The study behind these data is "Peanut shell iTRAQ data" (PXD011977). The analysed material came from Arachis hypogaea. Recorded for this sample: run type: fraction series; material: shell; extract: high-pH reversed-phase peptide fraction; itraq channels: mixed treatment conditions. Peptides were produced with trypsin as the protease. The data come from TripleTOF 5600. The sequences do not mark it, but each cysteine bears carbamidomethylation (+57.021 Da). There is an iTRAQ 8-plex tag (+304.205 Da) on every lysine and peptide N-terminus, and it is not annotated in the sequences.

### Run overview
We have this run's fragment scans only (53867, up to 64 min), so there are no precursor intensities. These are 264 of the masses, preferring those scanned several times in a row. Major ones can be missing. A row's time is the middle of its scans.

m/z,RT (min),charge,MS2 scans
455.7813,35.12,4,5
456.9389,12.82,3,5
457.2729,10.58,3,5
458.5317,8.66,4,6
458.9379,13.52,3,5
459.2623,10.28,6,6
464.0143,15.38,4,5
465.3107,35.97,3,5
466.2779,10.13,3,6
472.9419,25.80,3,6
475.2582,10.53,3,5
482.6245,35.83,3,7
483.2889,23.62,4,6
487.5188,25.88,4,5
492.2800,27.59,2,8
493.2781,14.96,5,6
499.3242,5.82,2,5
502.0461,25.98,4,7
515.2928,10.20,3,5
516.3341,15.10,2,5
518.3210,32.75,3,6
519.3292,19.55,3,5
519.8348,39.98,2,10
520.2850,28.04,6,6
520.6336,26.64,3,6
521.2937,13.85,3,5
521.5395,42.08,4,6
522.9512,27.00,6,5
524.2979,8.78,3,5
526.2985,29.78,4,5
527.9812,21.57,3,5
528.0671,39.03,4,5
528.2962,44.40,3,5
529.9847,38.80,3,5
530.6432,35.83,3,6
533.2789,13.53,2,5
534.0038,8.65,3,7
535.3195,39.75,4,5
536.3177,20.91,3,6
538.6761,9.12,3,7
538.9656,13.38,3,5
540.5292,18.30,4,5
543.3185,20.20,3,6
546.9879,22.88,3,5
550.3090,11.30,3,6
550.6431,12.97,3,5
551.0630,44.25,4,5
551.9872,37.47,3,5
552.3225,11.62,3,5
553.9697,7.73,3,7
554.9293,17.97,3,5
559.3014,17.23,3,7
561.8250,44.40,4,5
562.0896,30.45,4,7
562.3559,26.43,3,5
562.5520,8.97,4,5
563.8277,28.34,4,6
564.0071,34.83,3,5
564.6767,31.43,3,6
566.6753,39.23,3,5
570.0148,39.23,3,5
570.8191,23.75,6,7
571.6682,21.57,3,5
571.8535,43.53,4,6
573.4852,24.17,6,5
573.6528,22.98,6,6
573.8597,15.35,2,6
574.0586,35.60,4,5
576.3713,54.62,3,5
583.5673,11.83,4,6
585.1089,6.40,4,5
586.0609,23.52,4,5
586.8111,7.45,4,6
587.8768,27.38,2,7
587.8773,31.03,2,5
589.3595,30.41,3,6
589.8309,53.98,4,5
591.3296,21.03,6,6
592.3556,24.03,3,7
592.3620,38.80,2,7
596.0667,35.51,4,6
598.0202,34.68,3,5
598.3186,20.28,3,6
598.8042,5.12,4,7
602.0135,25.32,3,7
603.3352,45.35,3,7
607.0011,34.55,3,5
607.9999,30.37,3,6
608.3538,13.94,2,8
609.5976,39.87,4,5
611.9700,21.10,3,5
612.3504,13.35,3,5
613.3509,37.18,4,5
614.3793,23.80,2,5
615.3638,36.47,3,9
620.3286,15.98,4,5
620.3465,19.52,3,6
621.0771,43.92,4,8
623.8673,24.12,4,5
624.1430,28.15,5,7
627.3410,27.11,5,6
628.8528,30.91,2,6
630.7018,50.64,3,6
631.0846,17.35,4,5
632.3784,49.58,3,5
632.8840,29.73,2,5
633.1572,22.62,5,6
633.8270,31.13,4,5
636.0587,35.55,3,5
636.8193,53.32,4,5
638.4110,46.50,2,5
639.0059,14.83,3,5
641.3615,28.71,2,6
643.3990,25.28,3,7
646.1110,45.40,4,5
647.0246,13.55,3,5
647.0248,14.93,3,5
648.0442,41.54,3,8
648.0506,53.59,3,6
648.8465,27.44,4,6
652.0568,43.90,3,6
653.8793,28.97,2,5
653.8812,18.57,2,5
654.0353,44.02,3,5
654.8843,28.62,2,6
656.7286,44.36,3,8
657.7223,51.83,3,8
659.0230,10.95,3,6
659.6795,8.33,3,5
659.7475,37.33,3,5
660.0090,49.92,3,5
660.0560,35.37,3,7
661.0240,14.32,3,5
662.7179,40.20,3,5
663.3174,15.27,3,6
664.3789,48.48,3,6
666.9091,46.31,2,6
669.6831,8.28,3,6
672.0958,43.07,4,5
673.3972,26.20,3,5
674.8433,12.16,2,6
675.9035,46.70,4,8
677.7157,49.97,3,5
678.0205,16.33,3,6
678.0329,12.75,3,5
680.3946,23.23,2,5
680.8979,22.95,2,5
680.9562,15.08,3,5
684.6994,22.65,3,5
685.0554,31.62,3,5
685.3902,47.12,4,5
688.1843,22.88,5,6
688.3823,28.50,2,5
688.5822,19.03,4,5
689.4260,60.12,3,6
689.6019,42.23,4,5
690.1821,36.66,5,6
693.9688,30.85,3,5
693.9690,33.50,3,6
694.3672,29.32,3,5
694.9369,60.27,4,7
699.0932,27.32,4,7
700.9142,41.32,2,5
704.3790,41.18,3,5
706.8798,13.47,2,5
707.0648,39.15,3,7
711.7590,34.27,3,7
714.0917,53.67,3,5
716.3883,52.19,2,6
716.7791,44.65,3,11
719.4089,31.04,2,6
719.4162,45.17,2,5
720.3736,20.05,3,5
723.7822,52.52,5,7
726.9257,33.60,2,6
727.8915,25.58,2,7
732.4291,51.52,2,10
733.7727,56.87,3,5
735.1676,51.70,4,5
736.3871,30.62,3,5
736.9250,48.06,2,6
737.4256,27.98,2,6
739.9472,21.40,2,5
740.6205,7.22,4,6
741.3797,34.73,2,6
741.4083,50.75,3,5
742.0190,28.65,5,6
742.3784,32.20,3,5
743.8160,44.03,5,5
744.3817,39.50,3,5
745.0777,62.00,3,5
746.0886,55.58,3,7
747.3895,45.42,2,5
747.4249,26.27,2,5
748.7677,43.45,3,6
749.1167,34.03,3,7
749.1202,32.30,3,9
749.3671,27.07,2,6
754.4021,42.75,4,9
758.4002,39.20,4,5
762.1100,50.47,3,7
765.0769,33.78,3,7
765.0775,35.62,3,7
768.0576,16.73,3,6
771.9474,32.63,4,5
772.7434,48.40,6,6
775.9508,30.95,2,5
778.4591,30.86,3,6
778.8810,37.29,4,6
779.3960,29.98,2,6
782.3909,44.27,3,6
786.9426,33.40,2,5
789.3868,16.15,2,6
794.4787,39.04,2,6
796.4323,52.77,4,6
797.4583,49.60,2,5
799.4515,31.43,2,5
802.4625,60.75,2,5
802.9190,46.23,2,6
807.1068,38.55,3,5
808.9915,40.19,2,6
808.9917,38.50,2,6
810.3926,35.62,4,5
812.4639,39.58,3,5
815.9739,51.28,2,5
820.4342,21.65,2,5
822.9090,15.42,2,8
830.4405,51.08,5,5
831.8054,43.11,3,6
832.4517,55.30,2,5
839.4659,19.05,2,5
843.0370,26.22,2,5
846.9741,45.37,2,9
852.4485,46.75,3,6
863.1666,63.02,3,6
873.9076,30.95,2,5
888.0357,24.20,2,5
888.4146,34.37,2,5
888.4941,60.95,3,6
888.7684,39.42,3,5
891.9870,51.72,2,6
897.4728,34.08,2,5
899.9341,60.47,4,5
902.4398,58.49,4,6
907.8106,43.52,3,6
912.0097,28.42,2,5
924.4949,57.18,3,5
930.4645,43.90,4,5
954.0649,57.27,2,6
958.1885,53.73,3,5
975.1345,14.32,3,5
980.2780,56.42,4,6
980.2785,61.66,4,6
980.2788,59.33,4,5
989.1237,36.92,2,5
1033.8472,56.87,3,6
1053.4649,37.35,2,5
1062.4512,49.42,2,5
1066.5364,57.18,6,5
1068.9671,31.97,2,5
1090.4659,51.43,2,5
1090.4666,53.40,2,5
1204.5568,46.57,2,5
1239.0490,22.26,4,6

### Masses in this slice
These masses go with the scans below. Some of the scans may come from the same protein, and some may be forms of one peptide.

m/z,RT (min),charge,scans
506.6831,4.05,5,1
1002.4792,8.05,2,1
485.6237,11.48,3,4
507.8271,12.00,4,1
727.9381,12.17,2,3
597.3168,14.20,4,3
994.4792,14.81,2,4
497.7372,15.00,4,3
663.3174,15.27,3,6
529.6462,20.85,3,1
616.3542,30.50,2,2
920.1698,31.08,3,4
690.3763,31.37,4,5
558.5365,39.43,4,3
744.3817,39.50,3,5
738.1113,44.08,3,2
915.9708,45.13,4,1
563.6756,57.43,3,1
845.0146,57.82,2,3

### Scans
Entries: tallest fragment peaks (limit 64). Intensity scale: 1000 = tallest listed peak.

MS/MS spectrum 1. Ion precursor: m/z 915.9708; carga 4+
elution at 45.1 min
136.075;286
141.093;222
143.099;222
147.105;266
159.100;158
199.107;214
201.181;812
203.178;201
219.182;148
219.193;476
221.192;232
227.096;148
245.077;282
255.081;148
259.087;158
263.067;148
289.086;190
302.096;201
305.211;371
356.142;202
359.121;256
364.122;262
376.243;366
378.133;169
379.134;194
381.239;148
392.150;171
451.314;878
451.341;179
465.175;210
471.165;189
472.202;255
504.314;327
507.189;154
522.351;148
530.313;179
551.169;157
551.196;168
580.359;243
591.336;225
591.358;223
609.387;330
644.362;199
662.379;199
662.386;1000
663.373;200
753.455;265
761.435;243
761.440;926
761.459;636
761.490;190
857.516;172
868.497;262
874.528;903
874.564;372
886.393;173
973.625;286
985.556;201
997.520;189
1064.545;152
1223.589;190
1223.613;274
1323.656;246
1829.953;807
Annotation: 451.314 = y_1, 522.351 = y_2, 609.387 = y_3, 753.455 = y_5, 997.520 = y_7, 1223.613 = y_9, 376.243 = b_1, 504.314 = b_3, 591.336 = b_4, 662.379 = b_5, 761.440 = b_6, 874.528 = b_7, 644.362 = b_5-H2O, 302.096 = internal-ADD, 359.121 = internal-DEN, 472.202 = internal-IDEN, 305.211 = intact tag
First choice: AGASAVLVADDIDENLITM[Oxidation]DTPEEDGSSAK selected as M+2
Posterior probability: 75%
Other candidates: AGASAVLVADDIDEN[Deamidated]LITM[Oxidation]DTPEEDGSSAK selected as M+1 - 10%
A deamidated peptide is hard to tell from a heavier isotope of the unmodified one.

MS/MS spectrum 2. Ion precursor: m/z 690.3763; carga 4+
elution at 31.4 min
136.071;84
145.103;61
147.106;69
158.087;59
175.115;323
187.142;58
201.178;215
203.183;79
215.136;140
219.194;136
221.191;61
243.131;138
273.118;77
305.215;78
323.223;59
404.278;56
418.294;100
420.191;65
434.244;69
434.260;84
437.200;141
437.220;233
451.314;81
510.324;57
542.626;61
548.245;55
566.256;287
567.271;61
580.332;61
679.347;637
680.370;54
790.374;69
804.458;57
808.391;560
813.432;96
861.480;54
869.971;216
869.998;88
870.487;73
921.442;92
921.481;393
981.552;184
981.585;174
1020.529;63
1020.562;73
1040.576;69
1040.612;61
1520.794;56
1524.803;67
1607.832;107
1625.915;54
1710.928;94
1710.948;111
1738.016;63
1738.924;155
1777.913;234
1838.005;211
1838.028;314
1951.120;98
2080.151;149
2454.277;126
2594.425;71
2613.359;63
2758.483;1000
Annotation: 437.220 = y_3, 566.256 = y_4, 679.347 = y_5, 808.391 = y_6, 921.481 = y_7, 1020.529 = y_8, 1777.913 = y_14, 434.260 = b_1, 981.585 = b_3, 1524.803 = b_7, 813.432 = b_8++, 542.626 = b_8+++, 1738.924 = b_9, 869.971 = b_9++, 1838.005 = b_10, 1951.120 = b_11, 2080.151 = b_12, 1040.576 = b_12++, 273.118 = y_2-NH3, 420.191 = y_3-NH3, 548.245 = y_4-H2O, 790.374 = y_6-H2O, 1607.832 = b_8-H2O, 1710.948 = a_9, 2758.483 = prec, 305.215 = intact tag
First choice: EKDEREETLVLEIEFDR
Posterior probability: 99%

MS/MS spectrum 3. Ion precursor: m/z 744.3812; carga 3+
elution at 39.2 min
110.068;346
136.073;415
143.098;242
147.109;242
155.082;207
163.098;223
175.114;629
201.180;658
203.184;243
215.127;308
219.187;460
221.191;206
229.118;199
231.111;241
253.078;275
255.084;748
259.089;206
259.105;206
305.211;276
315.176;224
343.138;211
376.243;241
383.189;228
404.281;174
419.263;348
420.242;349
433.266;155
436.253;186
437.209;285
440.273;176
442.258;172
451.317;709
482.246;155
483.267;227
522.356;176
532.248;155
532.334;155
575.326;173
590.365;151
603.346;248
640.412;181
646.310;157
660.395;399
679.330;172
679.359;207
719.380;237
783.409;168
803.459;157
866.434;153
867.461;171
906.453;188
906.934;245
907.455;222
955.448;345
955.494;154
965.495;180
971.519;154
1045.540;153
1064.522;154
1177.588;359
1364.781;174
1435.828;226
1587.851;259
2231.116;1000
Annotation: 437.209 = y_3, 679.330 = y_5, 955.448 = y_7, 906.453 = y_14++, 420.242 = b_1, 482.246 = b_5++, 1064.522 = b_6, 1177.588 = b_7, 2231.116 = prec, 305.211 = intact tag
First choice: DEREETLVFEIEFDR
Posterior probability: 90%

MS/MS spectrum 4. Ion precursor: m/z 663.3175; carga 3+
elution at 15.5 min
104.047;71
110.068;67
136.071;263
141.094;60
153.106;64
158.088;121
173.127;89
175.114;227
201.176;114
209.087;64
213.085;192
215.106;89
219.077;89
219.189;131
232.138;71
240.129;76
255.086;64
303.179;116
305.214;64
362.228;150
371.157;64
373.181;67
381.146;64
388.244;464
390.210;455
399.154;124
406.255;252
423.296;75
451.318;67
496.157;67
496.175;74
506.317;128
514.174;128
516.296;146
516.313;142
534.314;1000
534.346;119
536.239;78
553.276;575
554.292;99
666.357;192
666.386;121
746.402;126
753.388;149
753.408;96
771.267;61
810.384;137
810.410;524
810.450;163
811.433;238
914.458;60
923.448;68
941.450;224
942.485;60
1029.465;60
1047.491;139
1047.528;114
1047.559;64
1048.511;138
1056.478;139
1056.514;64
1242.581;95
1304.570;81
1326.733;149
Annotation: 232.138 = y_2, 303.179 = y_3, 390.210 = y_4, 553.276 = y_5, 666.357 = y_6, 753.388 = y_7, 810.410 = y_8, 941.450 = y_9, 1056.478 = y_10, 406.255 = b_1, 534.314 = b_2, 746.402 = b_4, 1047.491 = b_7, 373.181 = y_4-NH3, 923.448 = y_9-H2O, 516.313 = b_2-H2O, 914.458 = b_6-H2O, 1304.570 = b_10-H2O, 399.154 = internal-PN[Deamidated]GE, 514.174 = internal-PN[Deamidated]GED, 305.214 = intact tag
First choice: TQPN[Deamidated]GEDMGSLYSAGR
Posterior probability: 98%

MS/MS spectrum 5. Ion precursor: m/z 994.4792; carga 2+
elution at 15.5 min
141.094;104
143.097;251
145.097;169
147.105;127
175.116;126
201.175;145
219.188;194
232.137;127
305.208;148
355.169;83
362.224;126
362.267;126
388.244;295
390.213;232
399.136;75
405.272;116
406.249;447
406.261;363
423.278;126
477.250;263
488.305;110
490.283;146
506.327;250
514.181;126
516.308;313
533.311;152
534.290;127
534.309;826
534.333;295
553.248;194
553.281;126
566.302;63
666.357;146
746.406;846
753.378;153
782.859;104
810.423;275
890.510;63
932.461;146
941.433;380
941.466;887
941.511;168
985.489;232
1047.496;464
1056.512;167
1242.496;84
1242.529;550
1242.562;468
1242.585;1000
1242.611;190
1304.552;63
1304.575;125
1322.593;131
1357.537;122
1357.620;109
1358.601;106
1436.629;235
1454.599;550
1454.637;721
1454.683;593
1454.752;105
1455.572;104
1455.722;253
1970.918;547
The same neutral mass as scan 4, in a different charge state and at about the same time. Shared peaks include scan 4's b_7, y_2, y_4, y_5, y_6, y_7, y_8 and y_9.
Annotation: 175.116 = y_1, 232.137 = y_2, 390.213 = y_4, 553.281 = y_5, 666.357 = y_6, 753.378 = y_7, 810.423 = y_8, 941.466 = y_9, 1242.529 = y_12, 1454.637 = y_14, 406.261 = b_1, 534.309 = b_2, 746.406 = b_4, 932.461 = b_6, 1047.496 = b_7, 1322.593 = b_10, 1436.629 = y_14-H2O, 516.308 = b_2-H2O, 1304.575 = b_10-H2O, 506.327 = a_2, 514.181 = internal-PN[Deamidated]GED
First choice: TQPN[Deamidated]GEDMGSLYSAGR
Posterior probability: 99%

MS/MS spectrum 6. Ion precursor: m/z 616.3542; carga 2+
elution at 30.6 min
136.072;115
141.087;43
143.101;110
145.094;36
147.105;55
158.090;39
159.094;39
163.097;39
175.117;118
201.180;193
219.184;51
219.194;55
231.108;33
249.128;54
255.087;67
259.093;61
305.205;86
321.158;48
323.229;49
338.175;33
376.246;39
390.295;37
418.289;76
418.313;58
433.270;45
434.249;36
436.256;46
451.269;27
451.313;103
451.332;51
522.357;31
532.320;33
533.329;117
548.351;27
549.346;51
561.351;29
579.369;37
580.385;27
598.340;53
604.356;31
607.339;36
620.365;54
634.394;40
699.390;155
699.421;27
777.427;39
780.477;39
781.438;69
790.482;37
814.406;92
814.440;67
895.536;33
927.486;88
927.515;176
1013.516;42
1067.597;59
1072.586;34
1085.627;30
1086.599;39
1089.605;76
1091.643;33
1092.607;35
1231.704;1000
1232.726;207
Annotation: 175.117 = y_1, 451.269 = y_3, 598.340 = y_4, 699.390 = y_5, 814.406 = y_6, 418.289 = b_1, 533.329 = b_2, 781.438 = b_4, 158.090 = y_1-NH3, 321.158 = y_2-NH3, 390.295 = a_1, 607.339 = prec-H2O++, 1231.704 = prec
First choice: IDTFIYR
Posterior probability: 99%

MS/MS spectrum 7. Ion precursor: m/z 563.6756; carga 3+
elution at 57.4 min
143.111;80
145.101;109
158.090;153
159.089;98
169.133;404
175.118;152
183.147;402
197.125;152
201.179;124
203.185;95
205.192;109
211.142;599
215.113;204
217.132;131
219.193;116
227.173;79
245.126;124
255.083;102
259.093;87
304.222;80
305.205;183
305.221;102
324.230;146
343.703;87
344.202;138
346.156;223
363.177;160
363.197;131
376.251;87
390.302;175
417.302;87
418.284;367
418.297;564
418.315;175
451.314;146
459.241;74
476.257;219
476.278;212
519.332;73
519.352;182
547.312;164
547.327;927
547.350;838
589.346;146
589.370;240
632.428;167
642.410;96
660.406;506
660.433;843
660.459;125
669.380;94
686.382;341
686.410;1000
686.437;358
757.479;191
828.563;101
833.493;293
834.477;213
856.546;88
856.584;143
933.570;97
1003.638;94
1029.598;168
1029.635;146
Annotation: 175.118 = y_1, 363.177 = y_3, 476.257 = y_4, 589.346 = y_5, 686.410 = y_6, 343.703 = y_6++, 1029.598 = y_9, 418.297 = b_1, 660.433 = b_3, 757.479 = b_4, 856.546 = b_5, 158.090 = y_1-NH3, 215.113 = y_2-NH3, 346.156 = y_3-NH3, 459.241 = y_4-NH3, 669.380 = y_6-NH3, 642.410 = b_3-H2O, 390.302 = a_1, 519.352 = a_2, 632.428 = a_3, 324.230 = internal-PLI
First choice: LELPVFPLIMGR
Posterior probability: 99%

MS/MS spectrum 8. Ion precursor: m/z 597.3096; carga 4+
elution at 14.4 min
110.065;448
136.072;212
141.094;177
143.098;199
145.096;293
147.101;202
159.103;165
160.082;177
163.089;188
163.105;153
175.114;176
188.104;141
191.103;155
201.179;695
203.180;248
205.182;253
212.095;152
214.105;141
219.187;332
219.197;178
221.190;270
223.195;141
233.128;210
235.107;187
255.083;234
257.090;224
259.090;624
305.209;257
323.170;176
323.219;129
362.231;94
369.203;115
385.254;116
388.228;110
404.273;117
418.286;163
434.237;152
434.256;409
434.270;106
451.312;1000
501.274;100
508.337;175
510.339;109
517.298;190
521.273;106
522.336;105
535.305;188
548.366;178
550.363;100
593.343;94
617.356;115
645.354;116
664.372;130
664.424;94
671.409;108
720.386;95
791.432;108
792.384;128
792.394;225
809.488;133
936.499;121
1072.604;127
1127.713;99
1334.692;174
Annotation: 451.312 = y_1, 664.424 = y_3, 1072.604 = y_7, 1334.692 = y_9, 434.256 = b_1, 535.305 = b_2, 792.394 = b_4, 517.298 = b_2-H2O, 645.354 = b_3-H2O, 305.209 = intact tag
First choice: ETQEM[Oxidation]IDFAAEHNVK
Posterior probability: 99%

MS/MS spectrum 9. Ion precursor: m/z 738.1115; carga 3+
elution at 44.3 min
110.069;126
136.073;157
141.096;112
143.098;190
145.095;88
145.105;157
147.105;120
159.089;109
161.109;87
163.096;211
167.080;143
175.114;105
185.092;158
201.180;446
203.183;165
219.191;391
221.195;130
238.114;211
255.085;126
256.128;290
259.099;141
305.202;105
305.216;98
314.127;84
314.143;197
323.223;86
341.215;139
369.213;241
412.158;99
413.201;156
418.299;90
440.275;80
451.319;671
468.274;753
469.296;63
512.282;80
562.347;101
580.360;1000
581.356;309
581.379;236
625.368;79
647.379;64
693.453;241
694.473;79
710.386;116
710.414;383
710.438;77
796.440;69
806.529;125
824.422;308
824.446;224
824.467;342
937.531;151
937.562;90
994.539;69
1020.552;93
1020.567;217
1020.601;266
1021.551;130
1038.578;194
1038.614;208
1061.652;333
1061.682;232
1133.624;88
Annotation: 451.319 = y_1, 580.360 = y_2, 806.529 = y_4, 1061.652 = y_7, 468.274 = b_1, 581.356 = b_2, 824.446 = b_4, 937.531 = b_5, 1038.578 = b_6, 562.347 = y_2-H2O, 1020.567 = b_6-H2O, 1021.551 = b_6-NH3, 167.080 = internal-PS-H2O, 185.092 = internal-PS, 256.128 = internal-PSA, 369.213 = internal-IPSA
First choice: YIENITIPSALIEK
Posterior probability: 99%

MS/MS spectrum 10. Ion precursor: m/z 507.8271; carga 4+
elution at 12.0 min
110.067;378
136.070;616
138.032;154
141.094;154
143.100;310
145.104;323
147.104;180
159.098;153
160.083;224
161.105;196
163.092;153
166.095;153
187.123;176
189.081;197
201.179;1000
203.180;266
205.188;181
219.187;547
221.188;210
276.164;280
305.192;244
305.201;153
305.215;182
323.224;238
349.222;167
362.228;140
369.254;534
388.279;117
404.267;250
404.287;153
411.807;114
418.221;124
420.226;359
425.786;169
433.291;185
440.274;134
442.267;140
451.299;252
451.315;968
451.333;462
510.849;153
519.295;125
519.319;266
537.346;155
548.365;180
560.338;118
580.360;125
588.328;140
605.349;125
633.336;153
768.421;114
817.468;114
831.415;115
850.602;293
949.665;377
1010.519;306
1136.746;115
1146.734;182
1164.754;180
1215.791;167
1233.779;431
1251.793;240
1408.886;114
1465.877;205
Annotation: 451.315 = y_1, 369.254 = b_1++, 850.602 = b_2, 949.665 = b_3, 510.849 = b_4++, 1164.754 = b_6, 1251.793 = b_7, 1146.734 = b_6-H2O, 1233.779 = b_7-H2O
First choice: KIVAGSSVGGLK
Posterior probability: 99%

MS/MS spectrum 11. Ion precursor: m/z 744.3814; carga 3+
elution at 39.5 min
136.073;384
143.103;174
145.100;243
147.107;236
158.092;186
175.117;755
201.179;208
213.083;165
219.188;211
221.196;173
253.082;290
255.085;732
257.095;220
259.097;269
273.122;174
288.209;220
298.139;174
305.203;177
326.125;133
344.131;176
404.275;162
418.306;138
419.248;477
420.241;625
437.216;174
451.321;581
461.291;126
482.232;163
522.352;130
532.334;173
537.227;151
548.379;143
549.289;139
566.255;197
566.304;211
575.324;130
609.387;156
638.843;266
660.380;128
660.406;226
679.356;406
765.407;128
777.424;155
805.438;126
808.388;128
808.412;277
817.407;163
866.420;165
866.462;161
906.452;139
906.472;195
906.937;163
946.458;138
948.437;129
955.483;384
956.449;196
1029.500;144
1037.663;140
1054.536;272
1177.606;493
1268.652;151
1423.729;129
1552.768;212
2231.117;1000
Same precursor as scan 3 and at about the same time. The peaks in common include scan 3's b_1, b_7, y_3 and y_14++.
Annotation: 175.117 = y_1, 437.216 = y_3, 566.255 = y_4, 808.388 = y_6, 1054.536 = y_8, 1268.652 = y_10, 906.452 = y_14++, 420.241 = b_1, 549.289 = b_2, 482.232 = b_5++, 1177.606 = b_7, 638.843 = b_8++, 1423.729 = b_9, 1552.768 = b_10, 158.092 = y_1-NH3, 273.122 = y_2-NH3, 817.407 = b_4-NH3, 946.458 = b_5-NH3, 2231.117 = prec
First choice: DEREETLVFEIEFDR
Posterior probability: 99%

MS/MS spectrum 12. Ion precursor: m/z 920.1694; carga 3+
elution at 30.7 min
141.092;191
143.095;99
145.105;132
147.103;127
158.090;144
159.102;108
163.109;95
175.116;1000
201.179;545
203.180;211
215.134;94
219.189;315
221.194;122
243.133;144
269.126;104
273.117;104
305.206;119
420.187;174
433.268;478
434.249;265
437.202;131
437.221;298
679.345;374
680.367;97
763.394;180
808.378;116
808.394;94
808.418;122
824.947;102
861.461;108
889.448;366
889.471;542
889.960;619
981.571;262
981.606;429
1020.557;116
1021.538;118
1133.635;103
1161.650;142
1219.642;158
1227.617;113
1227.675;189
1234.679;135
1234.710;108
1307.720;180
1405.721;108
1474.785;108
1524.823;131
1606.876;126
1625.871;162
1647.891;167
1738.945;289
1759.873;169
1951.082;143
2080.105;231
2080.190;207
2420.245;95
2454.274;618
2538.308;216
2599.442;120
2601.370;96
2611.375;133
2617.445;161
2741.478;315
Same neutral mass as scan 2, at another charge. Shared peaks include scan 2's b_1, b_3, b_7, b_9, b_11, y_3, y_5 and y_6.
Annotation: 175.116 = y_1, 437.221 = y_3, 679.345 = y_5, 808.378 = y_6, 1133.635 = y_9, 1234.679 = y_10, 824.947 = y_13++, 889.448 = y_14++, 434.249 = b_1, 981.571 = b_3, 1524.823 = b_7, 1625.871 = b_8, 1738.945 = b_9, 1951.082 = b_11, 2080.105 = b_12, 1161.650 = b_14++, 158.090 = y_1-NH3, 273.117 = y_2-NH3, 420.187 = y_3-NH3, 1759.873 = y_14-H2O, 861.461 = b_9-NH3++
First choice: EKDEREETLVLEIEFDR
Posterior probability: 99%

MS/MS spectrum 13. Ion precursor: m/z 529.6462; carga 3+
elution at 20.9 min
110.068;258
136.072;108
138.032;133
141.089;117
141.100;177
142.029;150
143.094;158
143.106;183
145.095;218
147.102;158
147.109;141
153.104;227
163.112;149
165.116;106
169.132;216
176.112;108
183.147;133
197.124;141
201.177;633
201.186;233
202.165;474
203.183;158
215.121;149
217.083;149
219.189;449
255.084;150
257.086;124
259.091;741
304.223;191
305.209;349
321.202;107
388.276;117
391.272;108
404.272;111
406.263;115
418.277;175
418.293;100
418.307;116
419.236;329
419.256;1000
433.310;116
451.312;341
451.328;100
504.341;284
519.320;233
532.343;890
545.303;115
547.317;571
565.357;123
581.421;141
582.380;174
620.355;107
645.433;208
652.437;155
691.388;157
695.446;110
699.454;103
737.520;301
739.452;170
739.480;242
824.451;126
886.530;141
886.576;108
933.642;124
Annotation: 451.312 = y_1, 695.446 = y_3, 419.256 = b_1, 547.317 = b_2, 433.310 = y_1-H2O, 519.320 = a_2
First choice: NQFPTLMK
Posterior probability: 90%

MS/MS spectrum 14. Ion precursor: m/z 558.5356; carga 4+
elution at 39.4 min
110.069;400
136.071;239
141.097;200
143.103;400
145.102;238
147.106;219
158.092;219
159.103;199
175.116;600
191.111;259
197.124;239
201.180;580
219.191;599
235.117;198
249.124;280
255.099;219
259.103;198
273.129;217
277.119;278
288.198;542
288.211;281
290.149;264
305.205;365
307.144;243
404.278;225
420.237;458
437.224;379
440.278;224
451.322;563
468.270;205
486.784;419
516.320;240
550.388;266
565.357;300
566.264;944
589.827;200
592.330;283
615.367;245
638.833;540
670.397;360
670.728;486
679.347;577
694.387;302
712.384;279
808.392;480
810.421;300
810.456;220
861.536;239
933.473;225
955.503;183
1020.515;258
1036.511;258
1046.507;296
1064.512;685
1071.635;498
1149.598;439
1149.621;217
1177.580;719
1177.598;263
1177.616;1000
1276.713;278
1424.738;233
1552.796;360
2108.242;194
The same neutral mass as scan 3, at another charge and at about the same time. Shared peaks include that scan's b_1, b_6 and b_7.
Annotation: 175.116 = y_1, 290.149 = y_2, 437.224 = y_3, 566.264 = y_4, 679.347 = y_5, 808.392 = y_6, 420.237 = b_1, 1064.512 = b_6, 1177.598 = b_7, 638.833 = b_8++, 712.384 = b_9++, 1552.796 = b_10, 158.092 = y_1-NH3, 1036.511 = y_8-H2O, 1149.598 = y_9-H2O, 1046.507 = b_6-H2O, 1020.515 = b_14-NH3++, 1149.621 = a_7
First choice: DEREETLVFEIEFDR
Posterior probability: 99%

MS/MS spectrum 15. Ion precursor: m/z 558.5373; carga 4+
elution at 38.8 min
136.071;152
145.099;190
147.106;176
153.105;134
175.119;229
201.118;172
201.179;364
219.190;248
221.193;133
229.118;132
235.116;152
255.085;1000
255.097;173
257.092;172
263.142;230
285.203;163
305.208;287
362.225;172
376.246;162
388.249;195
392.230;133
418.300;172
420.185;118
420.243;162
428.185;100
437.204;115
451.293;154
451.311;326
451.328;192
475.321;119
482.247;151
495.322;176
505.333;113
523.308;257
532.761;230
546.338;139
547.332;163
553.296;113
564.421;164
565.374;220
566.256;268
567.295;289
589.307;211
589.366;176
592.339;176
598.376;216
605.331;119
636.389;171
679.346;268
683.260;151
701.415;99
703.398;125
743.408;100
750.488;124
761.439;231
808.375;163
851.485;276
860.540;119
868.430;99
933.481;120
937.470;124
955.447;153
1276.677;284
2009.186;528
The same neutral mass as scan 3, at another charge and at about the same time. Recurring here: that scan's b_1, b_5++ and y_7.
Annotation: 175.119 = y_1, 566.256 = y_4, 679.346 = y_5, 808.375 = y_6, 955.447 = y_7, 420.243 = b_1, 482.247 = b_5++, 532.761 = b_6++, 589.307 = b_7++, 1276.677 = b_8, 420.185 = y_3-NH3
First choice: DEREETLVFEIEFDR
Posterior probability: 99%

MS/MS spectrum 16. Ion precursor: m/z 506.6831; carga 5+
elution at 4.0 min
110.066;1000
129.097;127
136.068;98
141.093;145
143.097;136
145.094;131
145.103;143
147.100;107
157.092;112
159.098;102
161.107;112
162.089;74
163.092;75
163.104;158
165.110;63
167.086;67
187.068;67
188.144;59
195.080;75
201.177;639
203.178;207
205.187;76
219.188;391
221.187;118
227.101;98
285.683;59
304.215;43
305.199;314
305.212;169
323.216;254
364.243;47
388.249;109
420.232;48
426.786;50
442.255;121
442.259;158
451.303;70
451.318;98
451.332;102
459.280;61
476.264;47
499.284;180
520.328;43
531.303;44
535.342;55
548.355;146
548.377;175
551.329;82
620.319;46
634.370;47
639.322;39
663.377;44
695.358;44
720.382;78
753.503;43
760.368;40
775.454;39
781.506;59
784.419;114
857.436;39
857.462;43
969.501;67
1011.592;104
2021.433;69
Annotation: 451.318 = y_1, 548.377 = y_2, 634.370 = y_6++, 499.284 = b_2, 784.419 = b_5, 969.501 = b_7, 305.212 = intact tag
First choice: HGVADANVGHGKDDPK
Posterior probability: 90%

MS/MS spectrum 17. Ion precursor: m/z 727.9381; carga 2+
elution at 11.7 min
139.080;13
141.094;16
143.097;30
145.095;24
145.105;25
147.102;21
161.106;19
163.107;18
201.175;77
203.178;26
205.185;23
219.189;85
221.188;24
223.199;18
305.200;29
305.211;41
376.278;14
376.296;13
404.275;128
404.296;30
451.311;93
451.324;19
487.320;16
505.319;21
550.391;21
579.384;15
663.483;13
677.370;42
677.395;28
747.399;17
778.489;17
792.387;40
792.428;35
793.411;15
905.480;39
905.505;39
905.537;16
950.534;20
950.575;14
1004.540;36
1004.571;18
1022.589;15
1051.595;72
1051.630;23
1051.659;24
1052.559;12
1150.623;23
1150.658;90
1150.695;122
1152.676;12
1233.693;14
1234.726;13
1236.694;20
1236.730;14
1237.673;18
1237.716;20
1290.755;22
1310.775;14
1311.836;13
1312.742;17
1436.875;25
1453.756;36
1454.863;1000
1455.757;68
Annotation: 451.324 = y_1, 550.391 = y_2, 663.483 = y_3, 778.489 = y_4, 950.534 = y_6, 1051.595 = y_7, 404.275 = b_1, 505.319 = b_2, 677.370 = b_4, 792.387 = b_5, 905.480 = b_6, 1004.571 = b_7, 487.320 = b_2-H2O, 376.278 = a_1, 1454.863 = prec, 305.211 = intact tag
First choice: VTGDDLVK
Posterior probability: 90%

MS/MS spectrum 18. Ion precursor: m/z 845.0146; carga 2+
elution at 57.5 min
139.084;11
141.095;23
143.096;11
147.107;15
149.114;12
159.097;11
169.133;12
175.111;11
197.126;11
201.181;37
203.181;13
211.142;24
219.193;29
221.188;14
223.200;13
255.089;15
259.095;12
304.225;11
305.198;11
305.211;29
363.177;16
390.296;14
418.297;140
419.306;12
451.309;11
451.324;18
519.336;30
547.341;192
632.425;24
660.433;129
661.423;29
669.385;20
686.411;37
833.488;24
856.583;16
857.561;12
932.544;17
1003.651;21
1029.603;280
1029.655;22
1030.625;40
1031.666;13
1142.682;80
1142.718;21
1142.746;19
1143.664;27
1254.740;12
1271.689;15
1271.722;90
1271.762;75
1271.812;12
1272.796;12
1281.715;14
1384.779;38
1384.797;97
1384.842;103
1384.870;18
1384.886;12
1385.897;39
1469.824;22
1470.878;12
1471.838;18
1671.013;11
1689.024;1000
Same neutral mass as scan 7, in a different charge state and at about the same time. The peaks in common include that scan's b_1, b_3, y_3, y_6 and y_9.
Annotation: 363.177 = y_3, 686.411 = y_6, 833.488 = y_7, 932.544 = y_8, 1029.603 = y_9, 1142.682 = y_10, 1271.722 = y_11, 418.297 = b_1, 547.341 = b_2, 660.433 = b_3, 669.385 = y_6-NH3, 390.296 = a_1, 519.336 = a_2, 632.425 = a_3, 1689.024 = prec
First choice: LELPVFPLIMGR
Posterior probability: 99%

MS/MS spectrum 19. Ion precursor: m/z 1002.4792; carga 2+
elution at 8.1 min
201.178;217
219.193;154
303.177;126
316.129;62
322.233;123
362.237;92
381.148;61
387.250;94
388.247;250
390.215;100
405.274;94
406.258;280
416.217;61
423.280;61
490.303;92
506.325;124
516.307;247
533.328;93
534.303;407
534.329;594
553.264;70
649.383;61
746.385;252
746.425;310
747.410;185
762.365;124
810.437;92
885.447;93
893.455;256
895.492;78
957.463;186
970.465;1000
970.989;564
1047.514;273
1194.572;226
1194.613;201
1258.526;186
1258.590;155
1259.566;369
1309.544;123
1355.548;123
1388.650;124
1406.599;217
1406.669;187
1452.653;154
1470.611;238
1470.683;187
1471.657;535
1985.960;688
Compared with scan 5, this peptide measures about 16.00 Da heavier. The peaks in common include that scan's b_1 and y_4. Shifted by that mass: scan 5's y_9 to 957.463, y_12 to 1258.526, y_14 to 1470.611.
Annotation: 303.177 = y_3, 390.215 = y_4, 553.264 = y_5, 957.463 = y_9, 1258.526 = y_12, 1470.611 = y_14, 406.258 = b_1, 534.329 = b_2, 746.385 = b_4, 1355.548 = y_13-H2O, 516.307 = b_2-H2O, 506.325 = a_2, 970.465 = prec-CH4SO++
First choice: TQPN[Deamidated]GEDM[Oxidation]GSLYSAGR
Posterior probability: 85%
Other candidates: TQPNGEDM[Oxidation]GSLYSAGR selected as M+1 - 5%
A deamidated peptide is hard to tell from a heavier isotope of the unmodified one.

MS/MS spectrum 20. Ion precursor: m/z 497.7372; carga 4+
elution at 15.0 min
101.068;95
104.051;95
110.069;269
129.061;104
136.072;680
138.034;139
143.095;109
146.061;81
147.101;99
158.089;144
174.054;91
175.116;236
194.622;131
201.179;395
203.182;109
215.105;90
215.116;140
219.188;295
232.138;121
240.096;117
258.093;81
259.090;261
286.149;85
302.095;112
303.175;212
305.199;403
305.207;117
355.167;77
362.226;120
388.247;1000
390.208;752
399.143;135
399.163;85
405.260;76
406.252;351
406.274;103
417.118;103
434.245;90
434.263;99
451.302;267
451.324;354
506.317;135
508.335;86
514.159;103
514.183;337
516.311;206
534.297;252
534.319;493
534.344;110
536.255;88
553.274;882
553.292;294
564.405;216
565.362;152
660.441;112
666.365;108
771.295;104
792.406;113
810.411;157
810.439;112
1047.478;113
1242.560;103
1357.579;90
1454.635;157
The same neutral mass as scan 4, in a different charge state. Recurring here: scan 4's b_2, b_7, y_2, y_3, y_4, y_5, y_6 and y_8.
Annotation: 175.116 = y_1, 232.138 = y_2, 303.175 = y_3, 390.208 = y_4, 553.274 = y_5, 666.365 = y_6, 810.411 = y_8, 1242.560 = y_12, 1357.579 = y_13, 1454.635 = y_14, 534.319 = b_2, 1047.478 = b_7, 215.116 = y_2-NH3, 286.149 = y_3-NH3, 536.255 = y_5-NH3, 792.406 = y_8-H2O, 516.311 = b_2-H2O, 506.317 = a_2, 104.051 = immonium M
First choice: TQPN[Deamidated]GEDMGSLYSAGR
Posterior probability: 90%

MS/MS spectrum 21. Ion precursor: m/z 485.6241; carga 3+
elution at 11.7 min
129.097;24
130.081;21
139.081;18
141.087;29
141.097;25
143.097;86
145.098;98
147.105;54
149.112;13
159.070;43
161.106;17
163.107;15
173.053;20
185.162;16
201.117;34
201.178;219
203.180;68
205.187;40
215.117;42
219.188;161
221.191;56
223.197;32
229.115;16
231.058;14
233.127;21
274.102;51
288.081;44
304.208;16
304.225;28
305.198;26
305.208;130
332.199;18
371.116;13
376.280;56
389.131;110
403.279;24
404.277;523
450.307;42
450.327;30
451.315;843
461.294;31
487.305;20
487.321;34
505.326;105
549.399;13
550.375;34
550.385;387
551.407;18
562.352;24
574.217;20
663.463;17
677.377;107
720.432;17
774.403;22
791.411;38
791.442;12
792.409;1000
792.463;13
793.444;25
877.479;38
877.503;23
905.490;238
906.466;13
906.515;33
The same neutral mass as scan 17, at another charge and at about the same time. Shared peaks include that scan's b_1, b_2, b_4, b_6, y_1 and y_2.
Annotation: 451.315 = y_1, 550.385 = y_2, 663.463 = y_3, 404.277 = b_1, 505.326 = b_2, 562.352 = b_3, 677.377 = b_4, 792.409 = b_5, 905.490 = b_6, 487.321 = b_2-H2O, 774.403 = b_5-H2O, 376.280 = a_1, 231.058 = internal-DD, 274.102 = internal-TGD, 288.081 = internal-GDD, 389.131 = internal-TGDD
First choice: VTGDDLVK
Posterior probability: 99%

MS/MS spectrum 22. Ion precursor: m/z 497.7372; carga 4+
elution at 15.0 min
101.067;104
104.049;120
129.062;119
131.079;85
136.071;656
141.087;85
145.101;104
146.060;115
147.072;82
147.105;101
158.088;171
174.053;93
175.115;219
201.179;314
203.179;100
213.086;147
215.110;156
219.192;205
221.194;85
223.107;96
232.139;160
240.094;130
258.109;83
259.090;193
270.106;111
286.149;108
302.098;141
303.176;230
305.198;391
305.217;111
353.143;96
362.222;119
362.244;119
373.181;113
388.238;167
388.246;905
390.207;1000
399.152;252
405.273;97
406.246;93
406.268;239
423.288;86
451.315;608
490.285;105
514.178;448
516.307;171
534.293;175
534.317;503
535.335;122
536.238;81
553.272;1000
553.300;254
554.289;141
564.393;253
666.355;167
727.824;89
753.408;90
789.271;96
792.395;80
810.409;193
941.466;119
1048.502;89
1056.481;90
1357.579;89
Same precursor as scan 20 and at about the same time. The peaks in common include that scan's b_2, y_2, y_3, y_4, y_5, y_6, y_8 and y_13.
Annotation: 232.139 = y_2, 303.176 = y_3, 390.207 = y_4, 553.272 = y_5, 666.355 = y_6, 810.409 = y_8, 941.466 = y_9, 1056.481 = y_10, 1357.579 = y_13, 727.824 = y_14++, 406.268 = b_1, 534.317 = b_2, 215.110 = y_2-NH3, 286.149 = y_3-NH3, 373.181 = y_4-NH3, 536.238 = y_5-NH3, 792.395 = y_8-H2O, 516.307 = b_2-H2O, 270.106 = internal-PN[Deamidated]G, 302.098 = internal-N[Deamidated]GE, 399.152 = internal-PN[Deamidated]GE, 514.178 = internal-PN[Deamidated]GED
First choice: TQPN[Deamidated]GEDMGSLYSAGR
Posterior probability: 85%
Other candidates: TQPNGEDMGSLYSAGR selected as M+1 - 5%
A deamidated peptide is hard to tell from a heavier isotope of the unmodified one.

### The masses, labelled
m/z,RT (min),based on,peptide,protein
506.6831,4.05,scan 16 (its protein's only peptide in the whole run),HGVADANVGHGKDDPK,CCHC-type domain-containing protein (A0A444ZEA5) (rests on one peptide)
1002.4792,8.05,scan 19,TQPN[Deamidated]GEDM[Oxidation]GSLYSAGR,Tyrosinase copper-binding domain-containing protein (A0A444ZWU6)
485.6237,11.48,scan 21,VTGDDLVK,Tyrosinase copper-binding domain-containing protein (A0A444ZWU6)
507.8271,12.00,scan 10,KIVAGSSVGGLK,mannitol dehydrogenase (A0A444WW01)
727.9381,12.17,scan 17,VTGDDLVK,Tyrosinase copper-binding domain-containing protein (A0A444ZWU6)
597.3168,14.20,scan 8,ETQEM[Oxidation]IDFAAEHNVK,mannitol dehydrogenase (A0A444WW01)
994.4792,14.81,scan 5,TQPN[Deamidated]GEDMGSLYSAGR,Tyrosinase copper-binding domain-containing protein (A0A444ZWU6)
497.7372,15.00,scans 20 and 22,TQPN[Deamidated]GEDMGSLYSAGR,Tyrosinase copper-binding domain-containing protein (A0A444ZWU6)
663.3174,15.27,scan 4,TQPN[Deamidated]GEDMGSLYSAGR,Tyrosinase copper-binding domain-containing protein (A0A444ZWU6)
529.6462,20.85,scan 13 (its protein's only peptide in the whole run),NQFPTLMK,Allene oxide synthase (A0A445B0S3) (rests on one peptide)
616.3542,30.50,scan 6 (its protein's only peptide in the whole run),IDTFIYR,HR-like lesion-inducer (A0A445CK87) (rests on one peptide)
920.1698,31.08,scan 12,EKDEREETLVLEIEFDR,a variant or close relative of Tyrosinase copper-binding domain-containing protein (A0A444ZWU6)
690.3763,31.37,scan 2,EKDEREETLVLEIEFDR,a variant or close relative of Tyrosinase copper-binding domain-containing protein (A0A444ZWU6)
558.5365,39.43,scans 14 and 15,DEREETLVFEIEFDR,Tyrosinase copper-binding domain-containing protein (A0A444ZWU6)
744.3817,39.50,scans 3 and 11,DEREETLVFEIEFDR,Tyrosinase copper-binding domain-containing protein (A0A444ZWU6)
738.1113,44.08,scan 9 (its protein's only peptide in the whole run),YIENITIPSALIEK,EGF-like domain-containing protein (A0A445BF67) (rests on one peptide)
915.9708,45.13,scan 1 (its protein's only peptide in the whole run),AGASAVLVADDIDENLITM[Oxidation]DTPEEDGSSAK selected as M+2 (uncertain),EGF-like domain-containing protein (A0A445BF67) (rests on one peptide)
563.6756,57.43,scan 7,LELPVFPLIMGR,mannitol dehydrogenase (A0A444WW01)
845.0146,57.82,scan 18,LELPVFPLIMGR,mannitol dehydrogenase (A0A444WW01)

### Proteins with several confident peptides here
- Scans 1 and 9: 2 peptides of EGF-like domain-containing protein (Ahy_A09g042227, A0A445BF67). These scans cover residues 117-160 of its 652 residues.
- Scans 2, 3, 4, 5, 11, 12, 14, 15, 17, 19, 20, 21 and 22: 4 peptides of Tyrosinase copper-binding domain-containing protein (Ahy_B03g063269, A0A444ZWU6) or of its close relatives.
- Scans 7, 8, 10 and 18: 3 peptides of mannitol dehydrogenase (Ahy_Scaffold1g107482, A0A444WW01). These scans cover residues 284-322 of its 361 residues.